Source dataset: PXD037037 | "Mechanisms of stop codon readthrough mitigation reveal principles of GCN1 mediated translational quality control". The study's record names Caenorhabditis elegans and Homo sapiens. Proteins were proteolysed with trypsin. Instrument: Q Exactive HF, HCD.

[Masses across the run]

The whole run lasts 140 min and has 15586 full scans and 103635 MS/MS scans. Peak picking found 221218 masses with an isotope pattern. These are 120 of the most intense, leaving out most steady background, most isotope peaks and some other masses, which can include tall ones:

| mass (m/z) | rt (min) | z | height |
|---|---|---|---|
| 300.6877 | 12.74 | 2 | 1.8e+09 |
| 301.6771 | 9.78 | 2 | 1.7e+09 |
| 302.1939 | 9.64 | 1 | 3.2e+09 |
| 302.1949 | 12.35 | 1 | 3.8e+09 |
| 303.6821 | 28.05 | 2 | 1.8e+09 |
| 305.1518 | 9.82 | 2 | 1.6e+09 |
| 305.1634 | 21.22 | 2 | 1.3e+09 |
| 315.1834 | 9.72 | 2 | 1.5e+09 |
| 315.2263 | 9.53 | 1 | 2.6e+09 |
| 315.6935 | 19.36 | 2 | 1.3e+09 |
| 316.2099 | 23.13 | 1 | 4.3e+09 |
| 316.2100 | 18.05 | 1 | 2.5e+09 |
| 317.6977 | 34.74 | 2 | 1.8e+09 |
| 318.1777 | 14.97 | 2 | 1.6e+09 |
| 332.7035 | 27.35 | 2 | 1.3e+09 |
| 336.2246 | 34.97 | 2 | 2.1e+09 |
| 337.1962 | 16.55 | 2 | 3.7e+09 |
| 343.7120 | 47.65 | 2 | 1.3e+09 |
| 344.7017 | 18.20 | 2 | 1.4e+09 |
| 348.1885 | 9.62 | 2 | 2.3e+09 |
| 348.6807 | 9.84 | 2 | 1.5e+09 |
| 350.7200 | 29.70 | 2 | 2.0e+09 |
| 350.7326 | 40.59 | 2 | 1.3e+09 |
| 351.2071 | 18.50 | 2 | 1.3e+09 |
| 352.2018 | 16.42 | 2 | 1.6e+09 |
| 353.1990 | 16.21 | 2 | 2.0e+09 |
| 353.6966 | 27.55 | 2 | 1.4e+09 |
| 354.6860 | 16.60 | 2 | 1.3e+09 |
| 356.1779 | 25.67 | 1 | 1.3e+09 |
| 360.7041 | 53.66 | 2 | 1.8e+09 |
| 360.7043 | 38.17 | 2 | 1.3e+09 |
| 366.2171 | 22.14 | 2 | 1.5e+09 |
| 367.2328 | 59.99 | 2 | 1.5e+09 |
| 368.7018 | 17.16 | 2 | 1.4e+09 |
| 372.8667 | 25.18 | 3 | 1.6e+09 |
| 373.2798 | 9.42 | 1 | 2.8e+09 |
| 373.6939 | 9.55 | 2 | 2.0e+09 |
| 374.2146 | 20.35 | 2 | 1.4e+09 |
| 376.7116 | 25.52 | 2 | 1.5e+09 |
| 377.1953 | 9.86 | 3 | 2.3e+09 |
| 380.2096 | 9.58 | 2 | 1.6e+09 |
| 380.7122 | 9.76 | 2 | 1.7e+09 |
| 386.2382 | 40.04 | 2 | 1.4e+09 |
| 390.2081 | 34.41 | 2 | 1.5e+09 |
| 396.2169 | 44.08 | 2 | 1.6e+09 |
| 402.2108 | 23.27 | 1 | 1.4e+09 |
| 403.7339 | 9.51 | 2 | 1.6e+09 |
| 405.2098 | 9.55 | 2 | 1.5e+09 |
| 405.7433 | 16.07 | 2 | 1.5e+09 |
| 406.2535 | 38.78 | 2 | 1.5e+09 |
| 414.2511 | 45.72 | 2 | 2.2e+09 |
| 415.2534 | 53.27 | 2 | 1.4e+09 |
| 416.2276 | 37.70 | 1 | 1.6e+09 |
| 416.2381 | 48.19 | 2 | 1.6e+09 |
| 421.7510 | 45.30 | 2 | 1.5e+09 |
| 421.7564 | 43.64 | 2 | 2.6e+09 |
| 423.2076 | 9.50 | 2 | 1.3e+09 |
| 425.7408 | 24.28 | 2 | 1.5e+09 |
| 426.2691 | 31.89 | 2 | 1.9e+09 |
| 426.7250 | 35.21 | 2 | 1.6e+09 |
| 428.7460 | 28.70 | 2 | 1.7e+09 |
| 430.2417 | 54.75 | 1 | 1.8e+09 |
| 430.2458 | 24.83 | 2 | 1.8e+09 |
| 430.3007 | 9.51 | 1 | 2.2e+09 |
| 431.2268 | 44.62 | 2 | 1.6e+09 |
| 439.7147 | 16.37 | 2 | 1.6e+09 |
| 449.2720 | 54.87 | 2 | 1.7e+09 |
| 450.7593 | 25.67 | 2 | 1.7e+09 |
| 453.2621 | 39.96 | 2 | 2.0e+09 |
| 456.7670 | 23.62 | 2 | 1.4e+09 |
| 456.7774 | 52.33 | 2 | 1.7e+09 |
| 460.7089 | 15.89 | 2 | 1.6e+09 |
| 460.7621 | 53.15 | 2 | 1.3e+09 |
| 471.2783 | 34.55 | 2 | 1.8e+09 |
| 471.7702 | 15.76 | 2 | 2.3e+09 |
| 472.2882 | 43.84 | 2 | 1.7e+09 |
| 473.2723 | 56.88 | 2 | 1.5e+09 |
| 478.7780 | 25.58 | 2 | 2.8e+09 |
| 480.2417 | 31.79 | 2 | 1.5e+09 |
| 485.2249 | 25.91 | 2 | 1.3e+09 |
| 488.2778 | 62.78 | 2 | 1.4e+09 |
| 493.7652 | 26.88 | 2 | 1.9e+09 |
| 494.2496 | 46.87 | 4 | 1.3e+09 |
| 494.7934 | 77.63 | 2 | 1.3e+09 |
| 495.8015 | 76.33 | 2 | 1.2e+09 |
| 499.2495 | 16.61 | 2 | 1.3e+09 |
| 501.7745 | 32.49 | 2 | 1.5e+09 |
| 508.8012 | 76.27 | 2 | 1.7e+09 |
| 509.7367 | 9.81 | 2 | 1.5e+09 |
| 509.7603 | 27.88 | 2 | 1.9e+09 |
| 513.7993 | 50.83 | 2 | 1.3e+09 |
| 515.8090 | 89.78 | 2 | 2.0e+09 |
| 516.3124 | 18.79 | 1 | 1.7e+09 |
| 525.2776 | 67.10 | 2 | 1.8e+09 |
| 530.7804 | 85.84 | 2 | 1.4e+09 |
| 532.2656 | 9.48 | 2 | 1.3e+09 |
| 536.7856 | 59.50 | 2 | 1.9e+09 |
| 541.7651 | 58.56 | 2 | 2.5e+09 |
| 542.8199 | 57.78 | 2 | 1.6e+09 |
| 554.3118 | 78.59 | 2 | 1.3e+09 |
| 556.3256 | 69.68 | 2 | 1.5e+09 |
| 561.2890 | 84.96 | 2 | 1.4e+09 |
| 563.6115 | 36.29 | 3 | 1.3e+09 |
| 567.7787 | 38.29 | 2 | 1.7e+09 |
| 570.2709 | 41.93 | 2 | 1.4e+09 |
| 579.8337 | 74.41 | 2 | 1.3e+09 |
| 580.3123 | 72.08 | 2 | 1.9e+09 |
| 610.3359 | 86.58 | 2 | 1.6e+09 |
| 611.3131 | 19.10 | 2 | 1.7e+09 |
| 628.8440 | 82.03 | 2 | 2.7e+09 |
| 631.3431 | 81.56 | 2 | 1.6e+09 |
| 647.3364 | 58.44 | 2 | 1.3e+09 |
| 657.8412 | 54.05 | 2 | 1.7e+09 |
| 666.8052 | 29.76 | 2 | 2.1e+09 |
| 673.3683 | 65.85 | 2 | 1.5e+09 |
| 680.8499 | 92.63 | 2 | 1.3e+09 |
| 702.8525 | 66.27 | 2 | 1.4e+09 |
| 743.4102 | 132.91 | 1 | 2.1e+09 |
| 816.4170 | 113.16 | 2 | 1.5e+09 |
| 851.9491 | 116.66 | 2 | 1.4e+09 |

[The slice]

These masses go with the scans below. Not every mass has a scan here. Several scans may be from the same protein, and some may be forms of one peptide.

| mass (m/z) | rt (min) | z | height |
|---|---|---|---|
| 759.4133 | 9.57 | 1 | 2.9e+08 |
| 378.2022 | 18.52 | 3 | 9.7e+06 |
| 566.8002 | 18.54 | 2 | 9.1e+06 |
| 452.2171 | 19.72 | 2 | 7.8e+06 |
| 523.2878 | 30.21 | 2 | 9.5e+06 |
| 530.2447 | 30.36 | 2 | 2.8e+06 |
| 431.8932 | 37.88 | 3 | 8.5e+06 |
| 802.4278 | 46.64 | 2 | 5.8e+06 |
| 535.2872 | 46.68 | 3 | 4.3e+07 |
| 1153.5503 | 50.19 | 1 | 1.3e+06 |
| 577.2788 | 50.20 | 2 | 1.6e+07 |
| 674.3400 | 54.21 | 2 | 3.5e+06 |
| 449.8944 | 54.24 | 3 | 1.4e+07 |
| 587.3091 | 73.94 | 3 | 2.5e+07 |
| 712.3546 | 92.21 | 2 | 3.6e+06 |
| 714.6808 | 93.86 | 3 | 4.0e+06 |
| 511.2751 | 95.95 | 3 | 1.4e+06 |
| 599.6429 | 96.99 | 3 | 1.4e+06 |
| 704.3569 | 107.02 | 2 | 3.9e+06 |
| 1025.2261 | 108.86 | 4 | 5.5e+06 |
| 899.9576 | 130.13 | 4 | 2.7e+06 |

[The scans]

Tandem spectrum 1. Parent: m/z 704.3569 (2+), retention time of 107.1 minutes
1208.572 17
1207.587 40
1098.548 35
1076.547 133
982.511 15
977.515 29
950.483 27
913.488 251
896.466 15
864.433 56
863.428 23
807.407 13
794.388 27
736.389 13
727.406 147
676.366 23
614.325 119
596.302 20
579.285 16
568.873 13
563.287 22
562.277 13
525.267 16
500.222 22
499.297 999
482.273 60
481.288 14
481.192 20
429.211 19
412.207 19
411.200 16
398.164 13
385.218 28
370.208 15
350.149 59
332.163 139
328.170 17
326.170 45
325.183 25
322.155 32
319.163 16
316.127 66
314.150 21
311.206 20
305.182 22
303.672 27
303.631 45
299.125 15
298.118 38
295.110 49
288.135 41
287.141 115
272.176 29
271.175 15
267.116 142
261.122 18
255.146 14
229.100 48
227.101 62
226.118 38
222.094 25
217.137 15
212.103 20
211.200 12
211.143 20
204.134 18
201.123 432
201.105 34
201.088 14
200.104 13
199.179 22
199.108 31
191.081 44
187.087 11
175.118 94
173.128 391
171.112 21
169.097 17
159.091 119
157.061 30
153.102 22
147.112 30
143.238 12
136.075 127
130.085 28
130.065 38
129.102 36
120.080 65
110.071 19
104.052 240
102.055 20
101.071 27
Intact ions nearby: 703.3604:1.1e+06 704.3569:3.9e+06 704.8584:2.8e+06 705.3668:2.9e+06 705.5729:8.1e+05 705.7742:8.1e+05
Peptide call: SLMYWLDPNLR (99%)
From: Phosphatidylserine synthase 1 (PTDSS1, P48651, Homo sapiens)
Interpreted peaks:
104.052  imm(M)
136.075  imm(Y)
159.091  imm(W)
173.128  a2
175.118  y1
201.123  b2
212.103  internal-PN
267.116  internal-MY-CO
271.175  y2-NH3
295.110  internal-MY
314.150  b3-H2O
322.155  internal-YW-CO
325.183  internal-PNL
326.170  internal-LDP
332.163  b3
350.149  internal-YW
385.218  y3-NH3
481.192  internal-MYW
481.288  y4-H2O
482.273  y4-NH3
499.297  y4
614.325  y5
727.406  y6
794.388  b6
896.466  y7-NH3
913.488  y7
1076.547  y8
1207.587  y9

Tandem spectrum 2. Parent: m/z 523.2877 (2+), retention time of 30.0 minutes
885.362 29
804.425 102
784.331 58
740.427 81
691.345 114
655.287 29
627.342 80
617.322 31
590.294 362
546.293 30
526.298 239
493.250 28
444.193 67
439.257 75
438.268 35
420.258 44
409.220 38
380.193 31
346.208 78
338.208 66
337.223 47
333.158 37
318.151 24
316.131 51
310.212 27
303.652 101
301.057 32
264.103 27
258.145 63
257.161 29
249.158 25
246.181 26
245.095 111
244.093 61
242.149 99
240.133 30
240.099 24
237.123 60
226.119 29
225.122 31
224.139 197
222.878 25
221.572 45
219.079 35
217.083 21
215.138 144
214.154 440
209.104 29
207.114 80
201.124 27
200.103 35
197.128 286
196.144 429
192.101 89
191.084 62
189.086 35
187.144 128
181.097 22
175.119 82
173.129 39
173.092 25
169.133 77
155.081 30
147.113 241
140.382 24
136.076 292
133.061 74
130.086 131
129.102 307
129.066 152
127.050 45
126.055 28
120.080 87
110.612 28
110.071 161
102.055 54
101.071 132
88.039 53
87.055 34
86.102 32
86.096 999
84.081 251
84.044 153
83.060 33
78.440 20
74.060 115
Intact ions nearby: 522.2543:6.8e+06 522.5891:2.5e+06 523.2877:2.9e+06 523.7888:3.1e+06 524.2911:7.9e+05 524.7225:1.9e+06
Peptide call: QILTPM(ox)AQK (99%)
From: Pumilio homolog 3 (PUM3, Q15397, Homo sapiens)
Interpreted peaks:
74.060  imm(T)
84.044  imm(Q-NH3)
84.081  imm(K-NH3)
86.096  imm(L/I)
101.071  a1
129.102  y1-H2O
130.086  y1-NH3
147.113  y1
214.154  a2
224.139  b2-H2O
225.122  b2-NH3
242.149  b2
257.161  y2-H2O
258.145  y2-NH3
316.131  internal-PM(ox)A
337.223  b3-H2O
338.208  b3-NH3
346.208  y3
438.268  b4-H2O
439.257  b4-NH3
444.193  internal-PM(ox)AQ
526.298  y5-CH4SO
590.294  y5
627.342  y6-CH4SO
691.345  y6
740.427  y7-CH4SO
804.425  y7

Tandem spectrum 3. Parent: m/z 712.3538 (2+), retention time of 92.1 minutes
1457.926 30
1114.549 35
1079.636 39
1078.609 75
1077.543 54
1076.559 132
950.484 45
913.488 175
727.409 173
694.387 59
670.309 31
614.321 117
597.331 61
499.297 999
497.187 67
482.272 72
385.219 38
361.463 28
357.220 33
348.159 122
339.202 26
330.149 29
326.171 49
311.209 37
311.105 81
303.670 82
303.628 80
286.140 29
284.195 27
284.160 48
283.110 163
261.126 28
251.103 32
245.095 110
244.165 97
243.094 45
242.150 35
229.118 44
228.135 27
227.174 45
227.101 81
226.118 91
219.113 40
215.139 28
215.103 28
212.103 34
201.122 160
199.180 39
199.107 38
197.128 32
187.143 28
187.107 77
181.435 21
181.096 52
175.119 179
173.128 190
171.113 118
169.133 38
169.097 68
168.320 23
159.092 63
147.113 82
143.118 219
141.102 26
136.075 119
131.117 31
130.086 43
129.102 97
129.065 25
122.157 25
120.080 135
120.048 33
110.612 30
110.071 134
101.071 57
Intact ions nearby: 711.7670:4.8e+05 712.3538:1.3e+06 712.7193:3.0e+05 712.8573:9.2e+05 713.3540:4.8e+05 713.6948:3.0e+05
Compared with scan 1, this peptide measures about 15.99 Da heavier. The peaks in common include that scan's b2, y1, y4, y5, y6, y7 and y8. Moved by the same mass: scan 1's b3 to 348.159.
Peptide call: SLM(ox)YWLDPNLR (99%)
From: Phosphatidylserine synthase 1 (PTDSS1, P48651, Homo sapiens)
Interpreted peaks:
136.075  imm(Y)
159.092  imm(W)
173.128  a2
175.119  y1
201.122  b2
212.103  internal-PN
228.135  internal-NL
229.118  internal-LD
261.126  internal-LM(ox)
283.110  internal-M(ox)Y-CO
284.160  b3-CH4SO
311.105  internal-M(ox)Y
326.171  internal-LDP
330.149  b3-H2O
348.159  b3
385.219  y3-NH3
482.272  y4-NH3
497.187  internal-M(ox)YW
499.297  y4
614.321  y5
727.409  y6
913.488  y7
1076.559  y8

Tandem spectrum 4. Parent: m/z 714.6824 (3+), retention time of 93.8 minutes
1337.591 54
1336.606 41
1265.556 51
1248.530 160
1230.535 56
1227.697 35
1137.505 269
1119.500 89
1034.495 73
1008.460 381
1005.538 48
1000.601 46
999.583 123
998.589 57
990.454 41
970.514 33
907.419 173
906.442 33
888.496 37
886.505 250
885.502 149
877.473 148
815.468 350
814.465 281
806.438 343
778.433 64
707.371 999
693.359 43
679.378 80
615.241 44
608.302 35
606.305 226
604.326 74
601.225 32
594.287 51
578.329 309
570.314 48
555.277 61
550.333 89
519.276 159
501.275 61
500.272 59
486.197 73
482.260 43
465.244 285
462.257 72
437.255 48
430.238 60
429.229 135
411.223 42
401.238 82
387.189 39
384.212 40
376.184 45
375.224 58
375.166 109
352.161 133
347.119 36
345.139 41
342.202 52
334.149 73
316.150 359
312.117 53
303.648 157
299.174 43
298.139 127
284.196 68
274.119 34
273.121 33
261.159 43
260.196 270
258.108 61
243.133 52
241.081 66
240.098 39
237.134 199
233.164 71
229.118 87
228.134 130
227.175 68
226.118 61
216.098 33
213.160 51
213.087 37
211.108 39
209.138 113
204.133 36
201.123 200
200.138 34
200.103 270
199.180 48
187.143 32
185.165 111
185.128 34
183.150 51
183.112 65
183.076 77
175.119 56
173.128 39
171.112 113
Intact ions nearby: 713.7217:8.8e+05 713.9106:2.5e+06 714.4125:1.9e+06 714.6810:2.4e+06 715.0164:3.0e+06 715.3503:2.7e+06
Peptide call: HVDLLEVAQETD(-h2o)GFSGSDLK (85%)
From: Outer mitochondrial transmembrane helix translocase (ATAD1, Q8NBU5, Homo sapiens)
Interpreted peaks:
171.112  internal-VA
199.180  internal-LL-CO
200.103  internal-AQ
201.123  internal-DL-CO
209.138  a2
227.175  internal-LL
229.118  internal-DL
237.134  b2
240.098  internal-QE-H2O
243.133  internal-LE
258.108  internal-QE
260.196  y2
298.139  internal-SDL-H2O
316.150  internal-SDL
334.149  b3-H2O
342.202  internal-DLL
347.119  internal-SGSD
352.161  b3
375.224  y3
430.238  b8-H2O 2+
462.257  y4
465.244  b4
519.276  y5
550.333  a5
578.329  b5
606.305  y6
679.378  a6
707.371  b6
806.438  b7
877.473  b8
907.419  y9
990.454  y10-H2O
1005.538  b9
1008.460  y10
1119.500  y11-H2O
1137.505  y11
1248.530  y12-NH3
1265.556  y12
1336.606  y13

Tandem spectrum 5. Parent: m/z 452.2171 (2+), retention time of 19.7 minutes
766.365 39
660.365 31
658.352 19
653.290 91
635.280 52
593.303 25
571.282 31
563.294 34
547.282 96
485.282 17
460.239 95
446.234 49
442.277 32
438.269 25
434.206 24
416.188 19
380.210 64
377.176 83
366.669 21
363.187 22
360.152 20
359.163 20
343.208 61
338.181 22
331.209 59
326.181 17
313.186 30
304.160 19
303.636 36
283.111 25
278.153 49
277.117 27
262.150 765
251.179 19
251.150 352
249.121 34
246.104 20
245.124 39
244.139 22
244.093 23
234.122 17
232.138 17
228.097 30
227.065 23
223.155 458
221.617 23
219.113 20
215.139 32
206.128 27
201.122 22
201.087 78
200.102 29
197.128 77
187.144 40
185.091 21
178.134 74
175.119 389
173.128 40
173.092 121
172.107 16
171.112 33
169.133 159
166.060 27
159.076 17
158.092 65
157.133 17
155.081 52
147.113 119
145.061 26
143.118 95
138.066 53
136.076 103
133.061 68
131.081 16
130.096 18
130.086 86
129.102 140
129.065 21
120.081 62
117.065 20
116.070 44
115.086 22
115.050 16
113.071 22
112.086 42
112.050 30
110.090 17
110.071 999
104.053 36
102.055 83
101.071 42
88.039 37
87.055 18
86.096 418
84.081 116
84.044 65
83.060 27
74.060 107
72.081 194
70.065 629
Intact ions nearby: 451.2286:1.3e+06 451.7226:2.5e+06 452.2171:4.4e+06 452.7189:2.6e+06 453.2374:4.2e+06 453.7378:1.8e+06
Peptide call: HLFEN(deam)SR (98%)
From: Outer mitochondrial transmembrane helix translocase (ATAD1, Q8NBU5, Homo sapiens)
Interpreted peaks:
84.044  imm(E-H2O)
86.096  imm(L/I)
102.055  imm(E)
110.071  imm(H)
112.086  imm(R-NH3)
120.081  imm(F)
158.092  y1-NH3
175.119  y1
223.155  a2
244.139  y2-H2O
245.124  y2-NH3
249.121  internal-FE-CO
251.150  b2
262.150  y2
277.117  internal-FE
359.163  y3-H2O
360.152  y3-NH3
377.176  y3
380.210  b3-H2O
635.280  y5-H2O
653.290  y5
766.365  y6

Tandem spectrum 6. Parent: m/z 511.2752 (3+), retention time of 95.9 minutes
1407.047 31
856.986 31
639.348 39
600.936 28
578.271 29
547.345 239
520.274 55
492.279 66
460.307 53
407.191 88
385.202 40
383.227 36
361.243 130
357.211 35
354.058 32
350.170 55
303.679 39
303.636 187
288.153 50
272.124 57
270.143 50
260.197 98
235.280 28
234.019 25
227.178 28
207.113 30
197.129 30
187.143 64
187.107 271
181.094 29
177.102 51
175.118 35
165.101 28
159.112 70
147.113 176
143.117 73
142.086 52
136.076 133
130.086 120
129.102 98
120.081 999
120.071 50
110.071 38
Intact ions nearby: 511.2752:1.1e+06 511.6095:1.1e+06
Peptide call: YK(cm)GIFNGFSVTLK (75%)
From: Solute carrier family 25 member 3 (SLC25A3, Q00325, Homo sapiens), if the peptide is right
Interpreted peaks:
120.081  imm(F)
129.102  y1-H2O
130.086  y1-NH3
136.076  imm(Y)
147.113  y1
159.112  internal-SV-CO
187.107  internal-SV
260.197  y2
270.143  internal-SVT-H2O
288.153  internal-SVT
350.170  b2
357.211  internal-K(cm)GI
361.243  y3
407.191  b3
460.307  y4
492.279  a4
520.274  b4
547.345  y5

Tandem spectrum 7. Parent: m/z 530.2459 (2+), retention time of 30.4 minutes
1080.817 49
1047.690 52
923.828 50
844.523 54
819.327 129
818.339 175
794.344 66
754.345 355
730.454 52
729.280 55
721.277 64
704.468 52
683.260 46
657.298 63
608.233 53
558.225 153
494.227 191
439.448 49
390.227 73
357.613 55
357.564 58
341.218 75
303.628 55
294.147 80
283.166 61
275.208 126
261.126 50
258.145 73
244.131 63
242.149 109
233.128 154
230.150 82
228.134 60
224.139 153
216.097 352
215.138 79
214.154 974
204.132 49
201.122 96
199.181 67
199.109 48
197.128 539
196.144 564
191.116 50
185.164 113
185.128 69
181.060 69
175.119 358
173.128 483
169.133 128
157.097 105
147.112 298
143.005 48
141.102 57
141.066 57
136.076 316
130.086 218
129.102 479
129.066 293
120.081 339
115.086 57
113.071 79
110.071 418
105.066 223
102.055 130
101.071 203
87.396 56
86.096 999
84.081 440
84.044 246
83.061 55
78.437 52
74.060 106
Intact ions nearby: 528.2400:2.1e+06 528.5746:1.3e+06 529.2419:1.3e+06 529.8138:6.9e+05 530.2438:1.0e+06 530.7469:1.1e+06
Peptide call: QIPYTM(diox)M(ox)K (75%)
From: Solute carrier family 25 member 3 (SLC25A3, Q00325, Homo sapiens) (or a close relative), if the peptide is right
Interpreted peaks:
74.060  imm(T)
84.044  imm(Q-NH3)
84.081  imm(K-NH3)
86.096  imm(L/I)
101.071  a1
129.102  y1-H2O
130.086  y1-NH3
136.076  imm(Y)
147.112  y1
214.154  a2
224.139  b2-H2O
230.150  y2-CH4SO
242.149  b2
294.147  y2
494.227  y4-CH4SO
558.225  y4
754.345  y6-CH4SO
818.339  y6

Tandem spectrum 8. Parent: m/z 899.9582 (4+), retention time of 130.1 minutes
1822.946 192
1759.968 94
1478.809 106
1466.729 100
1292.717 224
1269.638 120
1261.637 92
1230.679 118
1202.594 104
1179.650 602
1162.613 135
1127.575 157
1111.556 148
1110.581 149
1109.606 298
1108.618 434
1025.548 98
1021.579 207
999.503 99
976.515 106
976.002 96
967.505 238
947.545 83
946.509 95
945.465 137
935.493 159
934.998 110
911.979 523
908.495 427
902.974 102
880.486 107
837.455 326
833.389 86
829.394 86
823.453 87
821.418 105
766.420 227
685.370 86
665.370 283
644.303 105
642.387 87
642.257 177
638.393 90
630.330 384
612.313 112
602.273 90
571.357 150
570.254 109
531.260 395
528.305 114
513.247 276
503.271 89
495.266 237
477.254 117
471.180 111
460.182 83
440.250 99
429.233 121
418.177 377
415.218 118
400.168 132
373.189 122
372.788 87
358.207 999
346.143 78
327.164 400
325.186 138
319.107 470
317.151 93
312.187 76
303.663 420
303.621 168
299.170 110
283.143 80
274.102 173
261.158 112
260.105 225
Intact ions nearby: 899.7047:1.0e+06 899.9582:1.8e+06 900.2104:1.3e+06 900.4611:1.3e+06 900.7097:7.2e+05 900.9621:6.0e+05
Peptide call: SAC(cam)VLVSDILGSATGDVQPTM(ox)NAIASLAATGLHPGGK with an M+1 precursor (98%)
From: Pumilio homolog 3 (PUM3, Q15397, Homo sapiens)
Interpreted peaks:
260.105  internal-C(cam)V
261.158  y3
274.102  internal-TGD
299.170  internal-NAI
319.107  b3
325.186  internal-VQP
327.164  internal-QPT
346.143  internal-PTM(ox)
358.207  y4
373.189  internal-C(cam)VL
400.168  b4-H2O
415.218  internal-LVSD
418.177  b4
429.233  internal-SDIL
495.266  y5
513.247  b5-H2O
531.260  b5
612.313  b6-H2O
630.330  b6
644.303  internal-PTM(ox)NAI
665.370  y7
766.420  y8
837.455  y9
902.974  y19-H2O 2+
908.495  y10
911.979  y19 2+
945.465  b9
967.505  y20-NH3 2+
976.002  y20 2+
1021.579  y11
1025.548  y21 2+
1108.618  y12
1111.556  y23 2+
1162.613  y13-NH3
1179.650  y13
1202.594  b12
1269.638  y27 2+
1292.717  y14
1822.946  y19

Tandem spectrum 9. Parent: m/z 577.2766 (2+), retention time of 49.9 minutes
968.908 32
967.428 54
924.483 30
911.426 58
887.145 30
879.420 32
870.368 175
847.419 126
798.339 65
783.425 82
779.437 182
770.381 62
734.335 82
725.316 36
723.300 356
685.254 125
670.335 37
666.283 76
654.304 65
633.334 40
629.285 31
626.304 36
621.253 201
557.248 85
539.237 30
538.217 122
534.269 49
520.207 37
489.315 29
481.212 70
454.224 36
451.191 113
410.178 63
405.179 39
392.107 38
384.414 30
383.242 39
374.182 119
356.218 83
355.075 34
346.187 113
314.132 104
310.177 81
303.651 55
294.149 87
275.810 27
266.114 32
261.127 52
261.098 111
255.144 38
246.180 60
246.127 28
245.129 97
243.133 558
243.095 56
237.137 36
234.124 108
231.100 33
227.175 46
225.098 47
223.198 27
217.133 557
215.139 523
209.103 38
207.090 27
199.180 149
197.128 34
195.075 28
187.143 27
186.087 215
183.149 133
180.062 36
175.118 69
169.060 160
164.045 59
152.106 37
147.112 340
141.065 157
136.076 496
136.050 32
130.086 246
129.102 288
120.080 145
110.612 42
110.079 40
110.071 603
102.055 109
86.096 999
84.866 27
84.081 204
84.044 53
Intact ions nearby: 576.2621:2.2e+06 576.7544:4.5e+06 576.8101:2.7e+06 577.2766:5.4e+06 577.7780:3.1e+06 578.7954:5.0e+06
Peptide call: LELIM(ox)DEM(ox)K (99%)
From: Pumilio homolog 3 (PUM3, Q15397, Homo sapiens)
Interpreted peaks:
84.044  imm(E-H2O)
84.081  imm(K-NH3)
86.096  imm(L/I)
102.055  imm(E)
129.102  y1-H2O
130.086  y1-NH3
147.112  y1
215.139  a2
243.133  b2
261.098  y4-NH3 2+
294.149  y2
356.218  b3
405.179  y3-H2O
520.207  y4-H2O
538.217  y4
621.253  y5-CH4SO
685.254  y5
734.335  y6-CH4SO
798.339  y6
847.419  y7-CH4SO
911.426  y7

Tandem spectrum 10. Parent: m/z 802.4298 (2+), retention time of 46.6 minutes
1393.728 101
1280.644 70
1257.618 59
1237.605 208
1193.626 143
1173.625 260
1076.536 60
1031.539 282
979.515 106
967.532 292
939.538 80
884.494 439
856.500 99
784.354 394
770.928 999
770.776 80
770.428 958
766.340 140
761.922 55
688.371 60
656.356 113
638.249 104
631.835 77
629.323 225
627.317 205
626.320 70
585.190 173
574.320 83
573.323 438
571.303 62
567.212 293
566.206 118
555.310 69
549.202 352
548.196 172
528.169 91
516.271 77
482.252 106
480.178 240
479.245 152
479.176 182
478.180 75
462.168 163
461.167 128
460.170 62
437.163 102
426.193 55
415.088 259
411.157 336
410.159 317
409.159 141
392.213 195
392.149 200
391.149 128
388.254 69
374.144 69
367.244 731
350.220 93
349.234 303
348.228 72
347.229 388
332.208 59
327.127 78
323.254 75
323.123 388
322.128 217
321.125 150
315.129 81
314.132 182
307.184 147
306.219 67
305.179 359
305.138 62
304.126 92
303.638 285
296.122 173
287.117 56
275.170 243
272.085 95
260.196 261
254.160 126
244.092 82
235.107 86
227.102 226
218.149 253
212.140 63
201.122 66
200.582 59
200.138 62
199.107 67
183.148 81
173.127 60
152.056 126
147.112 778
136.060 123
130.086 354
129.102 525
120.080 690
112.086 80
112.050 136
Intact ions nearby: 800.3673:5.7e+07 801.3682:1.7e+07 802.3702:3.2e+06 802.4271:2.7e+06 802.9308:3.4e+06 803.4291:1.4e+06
Peptide call: LPRPPPPEM(ox)PESLK (99%)
From: Solute carrier family 25 member 3 (SLC25A3, Q00325, Homo sapiens)
Interpreted peaks:
112.086  imm(R-NH3)
129.102  y1-H2O
130.086  y1-NH3
147.112  y1
183.148  a2
260.196  y2
296.122  internal-PES-H2O
314.132  internal-PES
347.229  y3
349.234  b3-H2O
350.220  b3-NH3
367.244  b3
461.167  internal-M(ox)PES
516.271  b9 2+
555.310  y5-H2O
573.323  y5
629.323  b11 2+
656.356  y6-CH4SO
770.428  prec-CH4SO 2+
770.928  prec-CH4SO 2+ iso1
856.500  a8
884.494  b8
967.532  b9-CH4SO
1031.539  b9
1193.626  b11-CH4SO
1237.605  y11
1257.618  b11
1393.728  y12

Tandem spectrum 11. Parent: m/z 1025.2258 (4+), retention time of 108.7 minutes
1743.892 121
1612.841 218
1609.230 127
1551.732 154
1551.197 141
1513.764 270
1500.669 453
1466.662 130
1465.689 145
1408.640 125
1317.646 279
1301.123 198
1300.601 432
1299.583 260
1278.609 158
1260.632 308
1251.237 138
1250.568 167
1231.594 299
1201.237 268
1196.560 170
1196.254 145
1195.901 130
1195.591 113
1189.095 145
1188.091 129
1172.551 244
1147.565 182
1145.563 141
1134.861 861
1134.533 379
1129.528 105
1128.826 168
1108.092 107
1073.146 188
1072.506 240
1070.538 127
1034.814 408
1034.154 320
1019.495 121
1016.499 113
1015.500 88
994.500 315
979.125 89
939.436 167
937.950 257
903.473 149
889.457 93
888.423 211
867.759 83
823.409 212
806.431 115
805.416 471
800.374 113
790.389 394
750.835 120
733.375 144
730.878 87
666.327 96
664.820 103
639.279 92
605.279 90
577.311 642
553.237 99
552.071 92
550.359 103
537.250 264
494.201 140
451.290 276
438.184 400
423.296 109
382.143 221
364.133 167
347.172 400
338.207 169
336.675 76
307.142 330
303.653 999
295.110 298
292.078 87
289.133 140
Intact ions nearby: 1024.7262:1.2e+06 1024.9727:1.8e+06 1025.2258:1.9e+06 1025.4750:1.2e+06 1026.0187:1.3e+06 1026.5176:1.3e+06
Peptide call: AQFM(ox)SLWDGLDTDHSC(cam)QVIVMGATNRPQDLDSAIMR with an M+3 precursor (80%) or AQFMSLW(ox)DGLDTDHSC(cam)QVIVMGATNRPQDLDSAIMR with an M+3 precursor (10%)
Same sequence; the site is what is uncertain.
From: Outer mitochondrial transmembrane helix translocase (ATAD1, Q8NBU5, Homo sapiens)
Interpreted peaks, taking the likeliest candidate:
289.133  y2-NH3
347.172  b3
364.133  internal-FM(ox)S-H2O
382.143  internal-FM(ox)S
494.201  b4
577.311  y5
805.416  y7
888.423  y16 2+
937.950  y17 2+
994.500  y18 2+
1034.154  y28 3+
1072.506  y29 3+
1108.092  y20 2+
1134.533  y30 3+
1134.861  y30 3+ iso1
1145.563  y10
1188.091  y21 2+
1201.237  y32 3+
1231.594  y22 2+
1465.689  y26 2+
1466.662  b26-H2O 2+

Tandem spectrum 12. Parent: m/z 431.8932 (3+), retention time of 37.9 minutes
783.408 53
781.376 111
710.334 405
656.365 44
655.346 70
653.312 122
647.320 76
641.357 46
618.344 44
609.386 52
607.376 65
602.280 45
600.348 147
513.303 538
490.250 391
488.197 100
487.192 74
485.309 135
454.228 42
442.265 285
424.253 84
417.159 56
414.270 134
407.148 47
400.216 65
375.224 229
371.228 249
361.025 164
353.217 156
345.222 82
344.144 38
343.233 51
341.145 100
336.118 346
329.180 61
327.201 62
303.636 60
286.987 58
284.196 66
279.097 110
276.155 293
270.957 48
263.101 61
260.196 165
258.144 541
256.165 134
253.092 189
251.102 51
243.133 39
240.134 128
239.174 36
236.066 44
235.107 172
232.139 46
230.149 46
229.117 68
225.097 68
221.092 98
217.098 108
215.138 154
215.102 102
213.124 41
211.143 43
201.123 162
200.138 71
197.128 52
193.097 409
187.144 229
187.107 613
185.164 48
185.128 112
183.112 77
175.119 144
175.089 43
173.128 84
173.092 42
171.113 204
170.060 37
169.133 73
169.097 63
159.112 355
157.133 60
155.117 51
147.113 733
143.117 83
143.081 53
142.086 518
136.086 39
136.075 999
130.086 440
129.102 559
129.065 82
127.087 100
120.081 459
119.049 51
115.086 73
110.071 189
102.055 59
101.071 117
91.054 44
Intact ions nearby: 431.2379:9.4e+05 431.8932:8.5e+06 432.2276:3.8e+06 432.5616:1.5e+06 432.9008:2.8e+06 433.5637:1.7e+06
Peptide call: K(cm)ALAAAGYDVEK (75%)
From: Histone H1.4 (H1-4, P10412, Homo sapiens) (or a close relative), if the peptide is right
Interpreted peaks:
101.071  internal-AG-CO
102.055  imm(E)
115.086  internal-AA-CO
129.065  internal-AG
129.102  y1-H2O
130.086  y1-NH3
136.075  imm(Y)
143.081  internal-AA
147.113  y1
157.133  internal-AL-CO
159.112  a1
185.128  internal-AL
187.107  internal-DV-CO
193.097  internal-GY-CO
201.123  internal-VE-CO
213.124  b4-NH3 2+
215.102  internal-DV
221.092  internal-GY
229.117  internal-VE
230.149  a2
240.134  b2-H2O
251.102  internal-YD-CO
256.165  internal-ALA
258.144  b2
276.155  y2
279.097  internal-YD
327.201  internal-ALAA
336.118  internal-GYD
343.233  a3
344.144  internal-DVE
353.217  b3-H2O
371.228  b3
375.224  y3
414.270  a4
424.253  b4-H2O
442.265  b4
485.309  a5
490.250  y4
513.303  b5
641.357  b7
653.312  y5
710.334  y6
781.376  y7

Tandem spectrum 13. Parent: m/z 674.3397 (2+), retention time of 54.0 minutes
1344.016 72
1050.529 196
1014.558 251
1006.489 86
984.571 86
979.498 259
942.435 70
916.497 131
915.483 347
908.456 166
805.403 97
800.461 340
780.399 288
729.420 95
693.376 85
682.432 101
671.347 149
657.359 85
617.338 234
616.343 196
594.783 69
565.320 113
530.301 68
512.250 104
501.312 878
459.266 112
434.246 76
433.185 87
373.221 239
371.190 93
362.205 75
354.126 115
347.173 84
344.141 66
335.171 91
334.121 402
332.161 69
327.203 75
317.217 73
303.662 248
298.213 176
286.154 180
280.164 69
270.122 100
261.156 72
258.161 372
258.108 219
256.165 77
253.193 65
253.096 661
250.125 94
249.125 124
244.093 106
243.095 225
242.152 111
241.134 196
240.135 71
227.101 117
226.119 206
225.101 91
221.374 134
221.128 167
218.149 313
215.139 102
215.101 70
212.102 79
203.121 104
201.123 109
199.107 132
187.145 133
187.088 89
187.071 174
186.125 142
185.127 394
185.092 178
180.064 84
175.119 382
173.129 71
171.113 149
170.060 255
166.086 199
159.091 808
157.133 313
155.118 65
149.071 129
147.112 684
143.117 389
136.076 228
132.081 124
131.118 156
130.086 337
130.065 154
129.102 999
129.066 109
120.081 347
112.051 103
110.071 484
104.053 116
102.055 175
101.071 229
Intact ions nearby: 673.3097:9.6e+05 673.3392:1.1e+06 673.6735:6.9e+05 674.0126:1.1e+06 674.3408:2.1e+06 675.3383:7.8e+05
Peptide call: WM(ox)VDAIDPTRK (99%)
From: Outer mitochondrial transmembrane helix translocase (ATAD1, Q8NBU5, Homo sapiens)
Interpreted peaks:
104.053  imm(M)
129.102  y1-H2O
130.086  y1-NH3
147.112  y1
159.091  imm(W)
270.122  b2-CH4SO
334.121  b2
433.185  b3
501.312  y4
616.343  y5
729.420  y6
800.461  y7
915.483  y8
1014.558  y9

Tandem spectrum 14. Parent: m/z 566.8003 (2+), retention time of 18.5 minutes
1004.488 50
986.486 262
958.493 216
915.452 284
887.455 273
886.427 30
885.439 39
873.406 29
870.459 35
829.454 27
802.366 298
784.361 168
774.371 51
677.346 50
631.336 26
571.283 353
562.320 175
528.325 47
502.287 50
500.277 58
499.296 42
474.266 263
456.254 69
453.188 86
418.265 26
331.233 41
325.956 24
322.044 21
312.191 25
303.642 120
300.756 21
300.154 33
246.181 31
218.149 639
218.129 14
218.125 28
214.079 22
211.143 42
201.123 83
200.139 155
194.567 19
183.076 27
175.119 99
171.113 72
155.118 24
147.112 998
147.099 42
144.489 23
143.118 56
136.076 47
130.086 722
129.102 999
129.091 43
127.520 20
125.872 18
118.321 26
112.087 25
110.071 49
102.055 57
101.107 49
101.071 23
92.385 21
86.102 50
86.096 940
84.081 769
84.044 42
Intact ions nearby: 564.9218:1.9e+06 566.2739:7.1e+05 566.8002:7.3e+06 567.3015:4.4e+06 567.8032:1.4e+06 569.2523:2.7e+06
Peptide call: LGERN(deam)GSSLAK (99%)
From: Histone H1.10 (H1-10, Q92522, Homo sapiens)
Interpreted peaks:
84.044  imm(E-H2O)
84.081  imm(K-NH3)
86.096  imm(L/I)
101.107  imm(K)
102.055  imm(E)
112.087  imm(R-NH3)
129.102  y1-H2O
130.086  y1-NH3
143.118  a2
147.112  y1
171.113  b2
200.139  y2-H2O
201.123  y2-NH3
218.149  y2
300.154  b3
331.233  y3
418.265  y4
456.254  b4
562.320  y6
571.283  b5
677.346  y7
774.371  a8
784.361  b8-H2O
802.366  b8
887.455  a9
915.452  b9
958.493  a10
986.486  b10

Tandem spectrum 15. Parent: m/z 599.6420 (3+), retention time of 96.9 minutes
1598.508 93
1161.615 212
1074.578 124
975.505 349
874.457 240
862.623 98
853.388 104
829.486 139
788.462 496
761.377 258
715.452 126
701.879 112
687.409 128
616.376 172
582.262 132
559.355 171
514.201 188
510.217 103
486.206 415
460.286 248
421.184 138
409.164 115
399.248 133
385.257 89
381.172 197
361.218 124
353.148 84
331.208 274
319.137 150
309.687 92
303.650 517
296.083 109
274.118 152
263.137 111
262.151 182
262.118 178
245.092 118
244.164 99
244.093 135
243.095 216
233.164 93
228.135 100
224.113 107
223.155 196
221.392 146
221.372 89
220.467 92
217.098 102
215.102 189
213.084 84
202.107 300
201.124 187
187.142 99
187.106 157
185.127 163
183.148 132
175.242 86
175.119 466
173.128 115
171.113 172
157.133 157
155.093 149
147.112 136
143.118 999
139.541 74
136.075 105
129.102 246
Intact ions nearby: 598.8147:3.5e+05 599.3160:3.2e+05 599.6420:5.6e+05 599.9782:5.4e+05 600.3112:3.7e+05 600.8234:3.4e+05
Peptide call: GIFNGFSVTLK(cm)EDGVR (70%)
From: Solute carrier family 25 member 3 (SLC25A3, Q00325, Homo sapiens), if the peptide is right
Interpreted peaks:
143.118  a2
171.113  b2
175.119  y1
319.137  internal-FNG
331.208  y3
761.377  y6
874.457  y7
975.505  y8
1074.578  y9
1161.615  y10

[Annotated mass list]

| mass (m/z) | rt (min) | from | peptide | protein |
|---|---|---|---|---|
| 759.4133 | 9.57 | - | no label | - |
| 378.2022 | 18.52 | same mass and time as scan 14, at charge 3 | LGERN(deam)GSSLAK | H1-10 |
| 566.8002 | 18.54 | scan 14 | LGERN(deam)GSSLAK | H1-10 |
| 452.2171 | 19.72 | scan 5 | HLFEN(deam)SR | ATAD1 |
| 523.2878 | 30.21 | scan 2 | QILTPM(ox)AQK | PUM3 |
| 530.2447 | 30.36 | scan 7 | QIPYTM(diox)M(ox)K (uncertain) | SLC25A3 (or a close relative), if the peptide is right |
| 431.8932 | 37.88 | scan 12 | K(cm)ALAAAGYDVEK (uncertain) | H1-4 (or a close relative), if the peptide is right |
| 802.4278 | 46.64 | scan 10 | LPRPPPPEM(ox)PESLK | SLC25A3 |
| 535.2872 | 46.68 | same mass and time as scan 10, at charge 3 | LPRPPPPEM(ox)PESLK | SLC25A3 |
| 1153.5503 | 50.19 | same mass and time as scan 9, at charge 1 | LELIM(ox)DEM(ox)K | PUM3 |
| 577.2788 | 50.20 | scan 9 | LELIM(ox)DEM(ox)K | PUM3 |
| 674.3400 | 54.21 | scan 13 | WM(ox)VDAIDPTRK | ATAD1 |
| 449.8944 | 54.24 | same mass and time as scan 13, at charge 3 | WM(ox)VDAIDPTRK | ATAD1 |
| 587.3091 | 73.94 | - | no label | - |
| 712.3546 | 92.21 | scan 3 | SLM(ox)YWLDPNLR | PTDSS1 |
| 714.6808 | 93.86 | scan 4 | HVDLLEVAQETD(-h2o)GFSGSDLK | ATAD1 |
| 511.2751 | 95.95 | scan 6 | YK(cm)GIFNGFSVTLK (uncertain) | SLC25A3, if the peptide is right |
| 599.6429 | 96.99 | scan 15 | GIFNGFSVTLK(cm)EDGVR (uncertain) | SLC25A3, if the peptide is right |
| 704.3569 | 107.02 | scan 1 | SLMYWLDPNLR | PTDSS1 |
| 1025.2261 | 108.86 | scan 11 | AQFM(ox)SLWDGLDTDHSC(cam)QVIVMGATNRPQDLDSAIMR with an M+3 precursor (site uncertain) | ATAD1 |
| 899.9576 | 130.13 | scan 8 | SAC(cam)VLVSDILGSATGDVQPTM(ox)NAIASLAATGLHPGGK with an M+1 precursor | PUM3 |

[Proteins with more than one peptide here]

- Scans 2, 8 and 9: 3 peptides of Pumilio homolog 3 (PUM3, Q15397, Homo sapiens). These scans cover residues 302-319 and 506-542 of its 648 residues.
- Scans 4, 5, 11 and 13: 4 peptides of Outer mitochondrial transmembrane helix translocase (ATAD1, Q8NBU5, Homo sapiens). These scans cover residues 36-46, 115-121, 214-249 and 281-300 of its 361 residues.